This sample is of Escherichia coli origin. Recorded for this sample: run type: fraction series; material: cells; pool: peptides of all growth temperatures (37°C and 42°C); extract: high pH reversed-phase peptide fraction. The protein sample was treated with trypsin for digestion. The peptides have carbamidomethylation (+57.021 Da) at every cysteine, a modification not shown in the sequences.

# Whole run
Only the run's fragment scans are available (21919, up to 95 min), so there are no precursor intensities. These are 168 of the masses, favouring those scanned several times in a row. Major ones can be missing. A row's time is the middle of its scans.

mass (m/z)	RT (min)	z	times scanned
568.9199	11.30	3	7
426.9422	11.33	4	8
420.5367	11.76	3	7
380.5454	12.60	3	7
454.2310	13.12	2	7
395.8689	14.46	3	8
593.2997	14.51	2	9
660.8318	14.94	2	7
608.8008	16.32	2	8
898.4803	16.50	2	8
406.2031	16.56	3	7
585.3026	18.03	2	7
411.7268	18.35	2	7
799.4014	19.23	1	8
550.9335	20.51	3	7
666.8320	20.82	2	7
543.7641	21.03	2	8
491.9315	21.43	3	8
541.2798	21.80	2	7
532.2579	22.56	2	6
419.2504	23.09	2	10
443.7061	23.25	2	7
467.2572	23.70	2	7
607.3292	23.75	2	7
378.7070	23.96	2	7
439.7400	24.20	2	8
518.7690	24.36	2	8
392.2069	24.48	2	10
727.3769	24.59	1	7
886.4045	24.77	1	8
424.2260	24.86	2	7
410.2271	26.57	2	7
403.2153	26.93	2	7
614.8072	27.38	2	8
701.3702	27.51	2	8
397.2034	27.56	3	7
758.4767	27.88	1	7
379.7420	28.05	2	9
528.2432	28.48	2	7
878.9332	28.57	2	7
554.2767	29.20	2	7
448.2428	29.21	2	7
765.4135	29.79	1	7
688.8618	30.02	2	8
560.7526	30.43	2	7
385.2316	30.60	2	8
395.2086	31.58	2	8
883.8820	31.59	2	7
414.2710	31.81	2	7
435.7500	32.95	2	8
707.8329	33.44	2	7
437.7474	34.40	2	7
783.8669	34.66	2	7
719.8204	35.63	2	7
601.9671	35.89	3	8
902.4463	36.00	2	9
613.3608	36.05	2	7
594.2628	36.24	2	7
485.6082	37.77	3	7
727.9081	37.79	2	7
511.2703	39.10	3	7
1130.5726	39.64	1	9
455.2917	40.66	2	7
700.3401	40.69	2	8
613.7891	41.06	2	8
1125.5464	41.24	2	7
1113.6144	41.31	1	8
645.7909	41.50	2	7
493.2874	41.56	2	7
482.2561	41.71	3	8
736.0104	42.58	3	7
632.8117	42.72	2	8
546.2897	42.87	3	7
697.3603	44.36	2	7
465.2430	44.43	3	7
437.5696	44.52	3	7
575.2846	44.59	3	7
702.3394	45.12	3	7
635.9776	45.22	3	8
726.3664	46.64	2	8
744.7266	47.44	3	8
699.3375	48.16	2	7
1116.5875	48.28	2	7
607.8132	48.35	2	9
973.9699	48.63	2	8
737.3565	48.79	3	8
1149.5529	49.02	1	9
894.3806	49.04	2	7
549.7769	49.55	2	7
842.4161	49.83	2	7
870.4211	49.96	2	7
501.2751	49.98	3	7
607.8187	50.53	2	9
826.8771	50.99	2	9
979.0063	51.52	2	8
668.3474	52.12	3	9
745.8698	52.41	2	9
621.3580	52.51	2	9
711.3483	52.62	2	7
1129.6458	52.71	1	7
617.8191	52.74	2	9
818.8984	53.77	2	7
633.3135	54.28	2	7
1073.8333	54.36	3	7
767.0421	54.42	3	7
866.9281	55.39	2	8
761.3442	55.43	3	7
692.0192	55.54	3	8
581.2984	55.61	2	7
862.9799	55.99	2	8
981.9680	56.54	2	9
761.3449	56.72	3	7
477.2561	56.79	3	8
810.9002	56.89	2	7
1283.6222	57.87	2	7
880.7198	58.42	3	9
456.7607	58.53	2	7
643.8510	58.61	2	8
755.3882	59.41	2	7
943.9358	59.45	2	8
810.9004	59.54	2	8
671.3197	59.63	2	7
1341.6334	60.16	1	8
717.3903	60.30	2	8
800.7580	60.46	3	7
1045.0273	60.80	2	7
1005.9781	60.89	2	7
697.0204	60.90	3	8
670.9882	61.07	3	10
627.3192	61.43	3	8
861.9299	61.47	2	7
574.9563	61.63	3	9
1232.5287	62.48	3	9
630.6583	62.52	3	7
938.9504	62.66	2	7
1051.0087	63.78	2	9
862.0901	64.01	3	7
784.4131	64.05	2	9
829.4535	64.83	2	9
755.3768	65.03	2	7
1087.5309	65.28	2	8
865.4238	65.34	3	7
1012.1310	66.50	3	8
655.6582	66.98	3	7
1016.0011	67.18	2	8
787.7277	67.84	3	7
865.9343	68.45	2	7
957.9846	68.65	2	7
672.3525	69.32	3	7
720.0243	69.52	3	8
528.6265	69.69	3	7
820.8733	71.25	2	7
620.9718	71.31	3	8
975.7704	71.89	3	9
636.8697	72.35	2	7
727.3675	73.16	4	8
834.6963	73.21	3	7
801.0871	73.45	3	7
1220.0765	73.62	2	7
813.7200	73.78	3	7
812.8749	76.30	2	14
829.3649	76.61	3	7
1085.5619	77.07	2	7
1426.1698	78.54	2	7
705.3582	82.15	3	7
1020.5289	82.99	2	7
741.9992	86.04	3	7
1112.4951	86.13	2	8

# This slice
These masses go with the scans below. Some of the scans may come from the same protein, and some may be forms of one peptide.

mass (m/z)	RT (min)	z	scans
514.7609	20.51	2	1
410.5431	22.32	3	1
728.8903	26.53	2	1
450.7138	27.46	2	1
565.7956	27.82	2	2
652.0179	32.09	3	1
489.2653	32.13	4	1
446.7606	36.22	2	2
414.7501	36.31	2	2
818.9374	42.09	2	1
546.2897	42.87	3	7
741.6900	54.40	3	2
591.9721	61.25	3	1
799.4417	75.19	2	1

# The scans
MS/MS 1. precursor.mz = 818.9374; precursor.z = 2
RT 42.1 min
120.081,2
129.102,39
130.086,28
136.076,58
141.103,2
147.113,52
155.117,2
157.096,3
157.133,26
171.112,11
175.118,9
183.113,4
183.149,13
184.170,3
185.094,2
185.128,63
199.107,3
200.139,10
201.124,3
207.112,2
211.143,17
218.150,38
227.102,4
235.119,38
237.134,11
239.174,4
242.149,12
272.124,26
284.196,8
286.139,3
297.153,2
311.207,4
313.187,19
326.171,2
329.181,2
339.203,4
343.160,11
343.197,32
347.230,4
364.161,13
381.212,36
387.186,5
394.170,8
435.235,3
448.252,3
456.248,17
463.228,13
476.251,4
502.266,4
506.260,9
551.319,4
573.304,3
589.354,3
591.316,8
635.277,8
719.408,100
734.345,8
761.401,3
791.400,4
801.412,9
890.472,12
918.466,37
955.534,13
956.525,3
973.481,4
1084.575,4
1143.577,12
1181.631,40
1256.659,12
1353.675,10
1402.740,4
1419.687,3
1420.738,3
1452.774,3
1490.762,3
Interpreted peaks: y(1) at 147.113, y(2) at 218.150, y(3) at 381.212, y(5) at 551.319, y(7) at 719.408, y(9) at 955.534, y(10) at 1084.575, y(11) at 1181.631, y(11)^2 at 591.316, y(13) at 1353.675, b(2) at 185.128, b(3) at 284.196, b(5) at 456.248, b(9) at 918.466, b(12) at 1143.577, b(13) at 1256.659, b(15) at 1490.762, y(1)-H2O at 129.102, y(1)-NH3 at 130.086, y(2)-H2O at 200.139, y(2)-NH3 at 201.124, a(2) at 157.133, a(9) at 890.472, internal VG at 157.096, internal AV at 171.112, internal PE-CO at 199.107, internal PE at 227.102, internal HV at 237.134, internal AGI at 242.149, internal VGD at 272.124, internal PAGI at 339.203, internal AVGD at 343.160, internal PEH at 364.161, internal PEHV at 463.228, internal PAGIY at 502.266, internal PAGIYA at 573.304, imm(Y) at 136.076
Top hit: LAVGDPEHVPAGIYAK
Probability: 0.99
Source protein: Molybdate-binding protein ModA (modA, P37329)
Likely interfering peptide: HPSEIVNVGDEITVK (2+), giving b(2) at 235.119, y(3) at 347.230, y(5) at 589.354, y(7) at 761.401, y(13) at 1402.740

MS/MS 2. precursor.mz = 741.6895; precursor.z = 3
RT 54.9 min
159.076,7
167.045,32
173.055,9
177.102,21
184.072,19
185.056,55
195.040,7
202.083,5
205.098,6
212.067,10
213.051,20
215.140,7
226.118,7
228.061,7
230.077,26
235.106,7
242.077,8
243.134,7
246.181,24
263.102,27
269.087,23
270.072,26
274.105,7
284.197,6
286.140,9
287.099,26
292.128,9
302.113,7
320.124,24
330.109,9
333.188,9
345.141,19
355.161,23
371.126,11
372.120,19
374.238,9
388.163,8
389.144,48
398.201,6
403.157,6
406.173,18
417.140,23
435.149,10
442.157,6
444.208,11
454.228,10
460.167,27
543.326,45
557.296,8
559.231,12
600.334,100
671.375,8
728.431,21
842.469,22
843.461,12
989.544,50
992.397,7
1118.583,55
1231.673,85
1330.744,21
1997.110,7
Interpreted peaks: y(2) at 246.181, y(3) at 374.238, y(5) at 600.334, y(6) at 728.431, y(7) at 842.469, y(8) at 989.544, y(9) at 1118.583, y(10) at 1231.673, y(11) at 1330.744, b(2) at 230.077, b(3) at 287.099, b(10) at 992.397, b(2)-H2O at 212.067, b(2)-NH3 at 213.051, b(3)-H2O at 269.087, b(3)-NH3 at 270.072, b(4)-NH3 at 417.140, a(2) at 202.083, internal GT at 159.076, internal N(deam)G at 173.055, internal GF-CO at 177.102, internal GF at 205.098, internal LE-CO at 215.140, internal FD-CO at 235.106, internal LE at 243.134, internal FD at 263.102, internal DGT at 274.105, internal AVL at 284.197, internal DAV at 286.140, internal N(deam)GF at 320.124, internal GTDA at 345.141, internal PEQ at 355.161, internal N(deam)GFD at 435.149, internal PEQV at 454.228
Top hit: NN(deam)GFDGTDAVLEFNKPEQVK
Probability: 0.90
Alternative assignments: N(deam)NGFDGTDAVLEFNKPEQVK [0.10]
Positional isomers that this scan does not fully resolve.
Source protein: sn-glycerol-3-phosphate-binding periplasmic protein UgpB (ugpB, P0AG81)

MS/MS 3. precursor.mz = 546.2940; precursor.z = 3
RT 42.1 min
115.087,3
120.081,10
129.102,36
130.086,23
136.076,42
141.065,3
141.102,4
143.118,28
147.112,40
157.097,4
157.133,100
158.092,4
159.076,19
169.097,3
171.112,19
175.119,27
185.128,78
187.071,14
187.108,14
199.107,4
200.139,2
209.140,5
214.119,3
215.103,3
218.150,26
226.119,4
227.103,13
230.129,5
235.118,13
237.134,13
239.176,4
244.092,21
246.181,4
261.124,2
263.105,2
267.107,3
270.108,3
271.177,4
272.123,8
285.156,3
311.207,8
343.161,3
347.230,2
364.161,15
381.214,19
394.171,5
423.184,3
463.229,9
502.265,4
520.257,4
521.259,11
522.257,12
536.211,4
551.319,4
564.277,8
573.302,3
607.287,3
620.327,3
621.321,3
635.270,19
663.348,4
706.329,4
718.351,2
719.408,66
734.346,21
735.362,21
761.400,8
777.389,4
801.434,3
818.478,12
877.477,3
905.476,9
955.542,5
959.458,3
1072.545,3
Same neutral mass as scan 1, at another charge and at about the same time. Recurring here: that scan's b(2), y(1), y(2), y(3), y(5), y(7) and y(9).
Interpreted peaks: y(1) at 147.112, y(2) at 218.150, y(3) at 381.214, y(5) at 551.319, y(7) at 719.408, y(8) at 818.478, y(9) at 955.542, b(2) at 185.128, y(1)-H2O at 129.102, y(1)-NH3 at 130.086, y(2)-H2O at 200.139, a(2) at 157.133, internal PA-CO at 141.102, internal AV-CO at 143.118, internal VG at 157.097, internal PA at 169.097, internal AV at 171.112, internal PE-CO at 199.107, internal HV-CO at 209.140, internal PAG at 226.119, internal PE at 227.103, internal HV at 237.134, internal EH at 267.107, internal GDP at 270.108, internal VGD at 272.123, internal AVGD at 343.161, internal PEH at 364.161, internal PEHV at 463.229, internal PAGIY at 502.265, internal PAGIYA at 573.302, imm(Y) at 136.076
Top hit: LAVGDPEHVPAGIYAK
Probability: 0.99
Source protein: Molybdate-binding protein ModA (modA, P37329)
Likely interfering peptide: HPSEIVNVGDEITVK (3+), giving b(2) at 235.118, y(2) at 246.181, y(3) at 347.230, b(5) at 564.277, b(6) at 663.348, y(7) at 761.400, b(7) at 777.389

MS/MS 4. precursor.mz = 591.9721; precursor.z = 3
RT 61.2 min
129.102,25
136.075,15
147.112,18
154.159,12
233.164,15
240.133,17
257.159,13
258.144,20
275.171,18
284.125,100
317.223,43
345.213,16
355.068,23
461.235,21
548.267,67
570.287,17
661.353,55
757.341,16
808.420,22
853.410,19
Interpreted peaks: y(1) at 147.112, y(2) at 275.171, y(4) at 461.235, y(5) at 548.267, y(6) at 661.353, y(7) at 808.420, b(6) at 570.287, b(9) at 853.410, y(1)-H2O at 129.102, y(2)-H2O at 257.159, y(2)-NH3 at 258.144, internal APA at 240.133, internal PAD at 284.125
Top hit: QIEAGAPADLFISADQK
Probability: 0.99
Source protein: Molybdate-binding protein ModA (modA, P37329)

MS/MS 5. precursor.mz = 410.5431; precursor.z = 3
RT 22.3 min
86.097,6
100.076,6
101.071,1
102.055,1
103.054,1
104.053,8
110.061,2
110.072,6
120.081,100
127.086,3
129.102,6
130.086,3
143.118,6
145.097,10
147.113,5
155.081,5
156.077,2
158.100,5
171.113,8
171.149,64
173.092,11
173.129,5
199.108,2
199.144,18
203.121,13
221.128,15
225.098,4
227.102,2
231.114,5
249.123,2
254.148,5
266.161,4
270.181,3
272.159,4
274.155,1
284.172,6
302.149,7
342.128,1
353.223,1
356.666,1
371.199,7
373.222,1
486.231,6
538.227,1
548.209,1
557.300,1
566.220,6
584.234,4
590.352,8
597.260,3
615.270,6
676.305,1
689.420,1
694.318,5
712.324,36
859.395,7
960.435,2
Interpreted peaks: y(1) at 147.113, y(2) at 284.172, y(3) at 371.199, y(4) at 486.231, y(5) at 615.270, y(6) at 712.324, y(6)^2 at 356.666, y(7) at 859.395, y(8) at 960.435, b(2) at 199.144, b(3) at 270.181, y(1)-H2O at 129.102, y(1)-NH3 at 130.086, y(2)-H2O at 266.161, y(5)-H2O at 597.260, y(6)-H2O at 694.318, a(2) at 171.149, internal VA-CO at 143.118, internal AT-CO at 145.097, internal AT-H2O at 155.081, internal VA at 171.113, internal AT at 173.092, internal PE-CO at 199.108, internal TF-CO at 221.128, internal SH at 225.098, internal PE at 227.102, internal TF-H2O at 231.114, internal TF at 249.123, internal VAT-H2O at 254.148, internal VAT at 272.159, internal PED at 342.128, internal PEDSH at 566.220, imm(E) at 102.055, imm(H) at 110.072, imm(F) at 120.081
Top hit: VVATFPEDSHK
Probability: 0.99
Source protein: Molybdate-binding protein ModA (modA, P37329)

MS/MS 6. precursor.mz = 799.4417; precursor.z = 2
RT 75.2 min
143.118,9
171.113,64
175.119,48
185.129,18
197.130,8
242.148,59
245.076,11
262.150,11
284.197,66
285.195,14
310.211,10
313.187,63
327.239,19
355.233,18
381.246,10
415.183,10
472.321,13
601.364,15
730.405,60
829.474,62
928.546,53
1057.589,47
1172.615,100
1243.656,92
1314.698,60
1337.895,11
Interpreted peaks: y(1) at 175.119, y(4) at 472.321, y(5) at 601.364, y(6) at 730.405, y(7) at 829.474, y(8) at 928.546, y(9) at 1057.589, y(10) at 1172.615, y(11) at 1243.656, y(12) at 1314.698, b(2) at 171.113, b(3) at 284.197, b(4) at 355.233, a(2) at 143.118, a(4) at 327.239, internal LA at 185.129, internal GLA at 242.148, internal DE at 245.076, internal GLAA at 313.187, internal ADEV at 415.183
Top hit: IGLAADEVVEEALLR
Probability: 0.99
Source protein: Endoribonuclease toxin ChpB (chpB, P33647)

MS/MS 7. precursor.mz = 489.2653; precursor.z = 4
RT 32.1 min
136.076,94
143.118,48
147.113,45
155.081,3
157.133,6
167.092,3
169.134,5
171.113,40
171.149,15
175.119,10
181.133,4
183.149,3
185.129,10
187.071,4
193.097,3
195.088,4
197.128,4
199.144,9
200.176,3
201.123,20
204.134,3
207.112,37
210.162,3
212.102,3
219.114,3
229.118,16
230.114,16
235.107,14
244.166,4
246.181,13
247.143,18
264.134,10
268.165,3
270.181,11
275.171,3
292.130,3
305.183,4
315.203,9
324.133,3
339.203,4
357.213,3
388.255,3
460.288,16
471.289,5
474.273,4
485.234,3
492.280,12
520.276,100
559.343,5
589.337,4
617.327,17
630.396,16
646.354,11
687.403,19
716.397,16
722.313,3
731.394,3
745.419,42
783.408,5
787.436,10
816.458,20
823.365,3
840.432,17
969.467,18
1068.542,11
Interpreted peaks: y(1) at 147.113, y(2) at 246.181, y(6) at 646.354, y(7) at 783.408, y(8) at 840.432, y(9) at 969.467, y(10) at 1068.542, b(3) at 357.213, b(4) at 520.276, b(5) at 617.327, b(6) at 716.397, b(7) at 787.436, y(4)-NH3^2 at 201.123, b(2)-H2O at 210.162, b(3)-H2O at 339.203, a(2) at 200.176, a(4) at 492.280, a(5) at 589.337, internal VA-CO at 143.118, internal GH-CO at 167.092, internal PV-CO at 169.134, internal VA at 171.113, internal VV-CO at 171.149, internal EG at 187.071, internal GH at 195.088, internal PV at 197.128, internal VV at 199.144, internal VE at 229.118, internal PVA at 268.165, internal VAV at 270.181, internal EGH at 324.133, imm(Y) at 136.076
Top hit: KVEYPVAVVEGHNNATVK
Probability: 0.99
Source protein: Molybdate-binding protein ModA (modA, P37329)

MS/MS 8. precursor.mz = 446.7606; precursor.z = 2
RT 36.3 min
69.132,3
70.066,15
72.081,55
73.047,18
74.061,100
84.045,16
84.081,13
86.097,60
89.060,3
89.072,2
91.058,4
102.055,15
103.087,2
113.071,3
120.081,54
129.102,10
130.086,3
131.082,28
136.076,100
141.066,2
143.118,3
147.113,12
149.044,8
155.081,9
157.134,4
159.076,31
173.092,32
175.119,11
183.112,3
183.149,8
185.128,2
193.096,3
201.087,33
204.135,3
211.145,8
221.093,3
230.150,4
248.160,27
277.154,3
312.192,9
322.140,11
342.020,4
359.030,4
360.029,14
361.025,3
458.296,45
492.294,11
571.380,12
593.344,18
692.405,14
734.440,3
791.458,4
Interpreted peaks: y(1) at 147.113, y(2) at 248.160, y(4) at 458.296, y(5) at 571.380, y(6) at 734.440, y(7) at 791.458, b(2) at 159.076, b(3) at 322.140, y(1)-H2O at 129.102, y(1)-NH3 at 130.086, y(2)-H2O at 230.150, b(2)-H2O at 141.066, a(1) at 74.061, a(2) at 131.082, internal LP-CO at 183.149, internal GY-CO at 193.096, internal LP at 211.145, internal GY at 221.093, internal YL at 277.154, internal PIT at 312.192, imm(P) at 70.066, imm(K-NH3) at 84.081, imm(L/I) at 86.097, imm(Y) at 136.076
Top hit: TGYLPITK
Probability: 0.99
Source protein: sn-glycerol-3-phosphate-binding periplasmic protein UgpB (ugpB, P0AG81)

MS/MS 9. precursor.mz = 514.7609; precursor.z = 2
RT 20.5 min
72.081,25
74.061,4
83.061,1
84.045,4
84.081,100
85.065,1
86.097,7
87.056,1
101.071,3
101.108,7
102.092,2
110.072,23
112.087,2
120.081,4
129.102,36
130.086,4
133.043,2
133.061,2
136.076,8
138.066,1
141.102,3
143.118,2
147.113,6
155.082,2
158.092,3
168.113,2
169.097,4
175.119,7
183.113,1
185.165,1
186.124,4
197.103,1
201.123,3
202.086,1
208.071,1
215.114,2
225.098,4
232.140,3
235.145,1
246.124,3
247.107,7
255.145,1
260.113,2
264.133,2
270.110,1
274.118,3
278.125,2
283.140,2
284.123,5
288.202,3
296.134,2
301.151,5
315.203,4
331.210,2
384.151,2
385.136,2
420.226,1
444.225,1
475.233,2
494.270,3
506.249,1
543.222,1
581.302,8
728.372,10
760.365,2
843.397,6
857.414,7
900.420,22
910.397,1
Interpreted peaks: y(1) at 175.119, y(2) at 232.140, y(3) at 331.210, y(4) at 494.270, y(5) at 581.302, y(6) at 728.372, y(7) at 843.397, y(8) at 900.420, b(2) at 186.124, b(3) at 301.151, y(1)-NH3 at 158.092, y(2)-NH3 at 215.114, b(2)-H2O at 168.113, b(2)-NH3 at 169.097, b(3)-H2O at 283.140, b(3)-NH3 at 284.123, a(1) at 101.108, parent-NH3^2 at 506.249, imm(V) at 72.081, imm(K-NH3) at 84.081, imm(R-NH3) at 112.087, imm(F) at 120.081, imm(Y) at 136.076
Top hit: KGDFSYVGR
Probability: 0.99
Source protein: sn-glycerol-3-phosphate-binding periplasmic protein UgpB (ugpB, P0AG81)

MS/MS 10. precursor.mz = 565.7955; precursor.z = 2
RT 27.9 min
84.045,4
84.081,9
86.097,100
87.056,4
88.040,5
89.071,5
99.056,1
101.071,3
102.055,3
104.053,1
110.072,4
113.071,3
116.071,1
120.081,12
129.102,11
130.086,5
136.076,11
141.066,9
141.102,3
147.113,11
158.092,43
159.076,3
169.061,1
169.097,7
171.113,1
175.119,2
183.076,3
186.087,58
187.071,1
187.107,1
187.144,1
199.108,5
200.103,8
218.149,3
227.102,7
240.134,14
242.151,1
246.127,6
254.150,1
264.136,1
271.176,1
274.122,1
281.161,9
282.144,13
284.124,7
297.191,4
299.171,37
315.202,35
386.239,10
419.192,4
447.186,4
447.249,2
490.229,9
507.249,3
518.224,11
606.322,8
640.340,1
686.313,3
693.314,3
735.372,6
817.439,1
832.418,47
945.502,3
Interpreted peaks: y(1) at 147.113, y(2) at 218.149, y(3) at 315.202, y(4) at 386.239, y(6) at 606.322, y(7) at 735.372, y(8) at 832.418, y(9) at 945.502, b(2) at 186.087, b(3) at 299.171, y(1)-H2O at 129.102, y(1)-NH3 at 130.086, y(3)-H2O at 297.191, b(2)-NH3 at 169.061, b(3)-H2O at 281.161, b(3)-NH3 at 282.144, a(1) at 87.056, a(2) at 158.092, a(3) at 271.176, internal AP-CO at 141.102, internal EG-CO at 159.076, internal AP at 169.097, internal EG at 187.071, internal PE-CO at 199.108, internal PE at 227.102, internal APA at 240.134, internal PEG at 284.124, internal PEGY at 447.186, internal PEGYA at 518.224, imm(E-H2O) at 84.045, imm(K-NH3) at 84.081, imm(L/I) at 86.097, imm(E) at 102.055, imm(Y) at 136.076
Top hit: NALPEGYAPAK
Probability: 0.99
Source protein: Phosphodiesterase YfcE (yfcE, P67097)

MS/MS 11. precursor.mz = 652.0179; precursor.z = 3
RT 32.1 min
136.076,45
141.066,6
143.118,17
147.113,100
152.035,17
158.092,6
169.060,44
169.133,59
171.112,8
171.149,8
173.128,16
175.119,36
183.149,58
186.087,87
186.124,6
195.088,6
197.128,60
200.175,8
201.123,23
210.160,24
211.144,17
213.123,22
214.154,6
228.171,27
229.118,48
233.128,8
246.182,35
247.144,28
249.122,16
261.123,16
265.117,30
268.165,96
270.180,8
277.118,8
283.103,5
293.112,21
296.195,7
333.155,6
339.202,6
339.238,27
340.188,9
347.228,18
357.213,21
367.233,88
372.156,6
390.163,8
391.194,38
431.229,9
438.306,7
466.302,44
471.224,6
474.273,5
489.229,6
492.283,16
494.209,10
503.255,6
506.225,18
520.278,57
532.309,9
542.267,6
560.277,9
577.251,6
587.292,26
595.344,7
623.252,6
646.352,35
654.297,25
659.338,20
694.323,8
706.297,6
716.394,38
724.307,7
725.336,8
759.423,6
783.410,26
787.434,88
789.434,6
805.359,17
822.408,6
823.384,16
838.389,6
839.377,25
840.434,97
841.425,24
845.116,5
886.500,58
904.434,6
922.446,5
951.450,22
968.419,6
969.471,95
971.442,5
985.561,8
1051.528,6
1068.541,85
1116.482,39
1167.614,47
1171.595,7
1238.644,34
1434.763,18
Same neutral mass as scan 7, at another charge and at about the same time. Shared peaks include that scan's b(7), y(1), y(2), y(6), y(7), y(8), y(9) and y(10).
Interpreted peaks: y(1) at 147.113, y(2) at 246.182, y(3) at 347.228, y(5) at 532.309, y(6) at 646.352, y(7) at 783.410, y(8) at 840.434, y(9) at 969.471, y(10) at 1068.541, y(11) at 1167.614, y(12) at 1238.644, y(14) at 1434.763, b(2) at 228.171, b(3) at 357.213, b(4) at 520.278, b(6) at 716.394, b(7) at 787.434, b(8) at 886.500, b(9) at 985.561, y(4)-NH3^2 at 201.123, y(9)-H2O at 951.450, y(10)-NH3 at 1051.528, b(2)-H2O at 210.160, b(2)-NH3 at 211.144, b(3)-H2O at 339.202, b(3)-NH3 at 340.188, b(4)-NH3 at 503.255, a(2) at 200.175, a(4) at 492.283, internal VA-CO at 143.118, internal NA-CO at 158.092, internal PV-CO at 169.133, internal VA at 171.112, internal NA at 186.087, internal GH at 195.088, internal PV at 197.128, internal VE at 229.118, internal YP-CO at 233.128, internal YP at 261.123, internal EY-CO at 265.117, internal PVA at 268.165, internal VAV at 270.180, internal EY at 293.112, internal PVAV at 367.233, internal EYP-H2O at 372.156, internal EYP at 390.163, internal YPVA at 431.229, internal PVAVV at 466.302, internal PVAVVE at 595.344, imm(Y) at 136.076
Top hit: KVEYPVAVVEGHNNATVK
Probability: 0.99
Source protein: Molybdate-binding protein ModA (modA, P37329)

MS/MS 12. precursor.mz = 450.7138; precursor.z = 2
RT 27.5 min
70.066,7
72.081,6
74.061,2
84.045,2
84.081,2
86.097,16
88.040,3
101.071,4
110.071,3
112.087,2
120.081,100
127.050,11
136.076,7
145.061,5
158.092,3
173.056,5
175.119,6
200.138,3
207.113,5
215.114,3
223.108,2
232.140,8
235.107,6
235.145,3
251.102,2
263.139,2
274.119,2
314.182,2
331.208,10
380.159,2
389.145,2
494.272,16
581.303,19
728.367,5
Against scan 9, the neutral mass is about 128.09 Da lighter. Recurring here: that scan's y(1), y(2), y(3), y(4), y(5) and y(6). Shifted by that mass: scan 9's b(3) to 173.056 (b(2) here).
Interpreted peaks: y(1) at 175.119, y(2) at 232.140, y(3) at 331.208, y(4) at 494.272, y(5) at 581.303, y(6) at 728.367, b(2) at 173.056, y(1)-NH3 at 158.092, y(2)-NH3 at 215.114, y(3)-NH3 at 314.182, b(4)-H2O at 389.145, a(2) at 145.061, internal FS-CO at 207.113, internal SY-CO at 223.108, internal FS at 235.107, internal YV-CO at 235.145, internal SY at 251.102, internal YV at 263.139, imm(V) at 72.081, imm(D) at 88.040, imm(R-NH3) at 112.087, imm(F) at 120.081, imm(Y) at 136.076
Top hit: GDFSYVGR
Probability: 0.99
Source protein: sn-glycerol-3-phosphate-binding periplasmic protein UgpB (ugpB, P0AG81)

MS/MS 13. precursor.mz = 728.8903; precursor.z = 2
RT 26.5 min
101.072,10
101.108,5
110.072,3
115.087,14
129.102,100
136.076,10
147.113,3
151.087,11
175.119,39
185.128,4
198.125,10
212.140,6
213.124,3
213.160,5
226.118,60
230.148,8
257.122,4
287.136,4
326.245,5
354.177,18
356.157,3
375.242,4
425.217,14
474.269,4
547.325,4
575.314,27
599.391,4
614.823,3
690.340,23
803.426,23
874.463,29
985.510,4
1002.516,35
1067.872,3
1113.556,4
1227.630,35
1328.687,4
Interpreted peaks: y(1) at 175.119, y(4) at 474.269, y(5) at 575.314, y(6) at 690.340, y(7) at 803.426, y(8) at 874.463, y(9) at 1002.516, y(11) at 1227.630, y(12) at 1328.687, b(2) at 230.148, y(2)-NH3 at 287.136, y(10)-NH3 at 1113.556, b(2)-H2O at 212.140, b(2)-NH3 at 213.124, a(1) at 101.108, internal AL at 185.128, internal PQ-CO at 198.125, internal PQ at 226.118, internal QQ at 257.122, internal PQQ at 354.177, internal PQQA at 425.217, imm(Q) at 101.072
Top hit: KTPQQALDTAVER
Probability: 0.99
Source protein: sn-glycerol-3-phosphate-binding periplasmic protein UgpB (ugpB, P0AG81)

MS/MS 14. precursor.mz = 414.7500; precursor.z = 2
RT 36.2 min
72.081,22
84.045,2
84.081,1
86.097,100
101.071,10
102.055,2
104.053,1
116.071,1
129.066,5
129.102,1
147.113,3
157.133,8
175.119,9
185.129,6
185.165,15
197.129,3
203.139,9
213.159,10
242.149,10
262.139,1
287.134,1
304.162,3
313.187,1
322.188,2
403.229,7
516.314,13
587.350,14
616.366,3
Interpreted peaks: y(1) at 175.119, y(2) at 304.162, y(3) at 403.229, y(4) at 516.314, y(5) at 587.350, b(2) at 129.066, b(3) at 242.149, b(4) at 313.187, y(2)-NH3 at 287.134, a(2) at 101.071, internal AL-CO at 157.133, internal AL at 185.129, internal LV-CO at 185.165, internal LV at 213.159, imm(V) at 72.081, imm(E-H2O) at 84.045, imm(L/I) at 86.097, imm(E) at 102.055
Top hit: GALALVER
Probability: 0.99
Source protein: Molybdate-binding protein ModA (modA, P37329)

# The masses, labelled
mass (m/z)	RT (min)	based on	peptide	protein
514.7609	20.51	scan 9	KGDFSYVGR	ugpB
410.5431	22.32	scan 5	VVATFPEDSHK	modA
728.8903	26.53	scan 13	KTPQQALDTAVER	ugpB
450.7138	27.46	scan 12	GDFSYVGR	ugpB
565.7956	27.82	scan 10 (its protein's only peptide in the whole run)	NALPEGYAPAK	yfcE (rests on one peptide)
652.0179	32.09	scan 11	KVEYPVAVVEGHNNATVK	modA
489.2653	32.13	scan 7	KVEYPVAVVEGHNNATVK	modA
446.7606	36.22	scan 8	TGYLPITK	ugpB
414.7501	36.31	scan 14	GALALVER	modA
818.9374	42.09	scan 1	LAVGDPEHVPAGIYAK	modA
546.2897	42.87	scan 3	LAVGDPEHVPAGIYAK	modA
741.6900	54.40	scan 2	NN(deam)GFDGTDAVLEFNKPEQVK (site uncertain)	ugpB
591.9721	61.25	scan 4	QIEAGAPADLFISADQK	modA
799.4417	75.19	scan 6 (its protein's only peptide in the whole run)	IGLAADEVVEEALLR	chpB (rests on one peptide)

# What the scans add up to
- Scans 1, 3, 4, 5, 7, 11 and 14: 5 peptides of Molybdate-binding protein ModA (modA, P37329). These scans cover residues 69-85, 139-154, 178-185 and 206-234 of its 257 residues.
- Scans 2, 8, 9, 12 and 13: 5 peptides of sn-glycerol-3-phosphate-binding periplasmic protein UgpB (ugpB, P0AG81). These scans cover residues 213-232, 243-251, 344-351 and 412-424 of its 438 residues.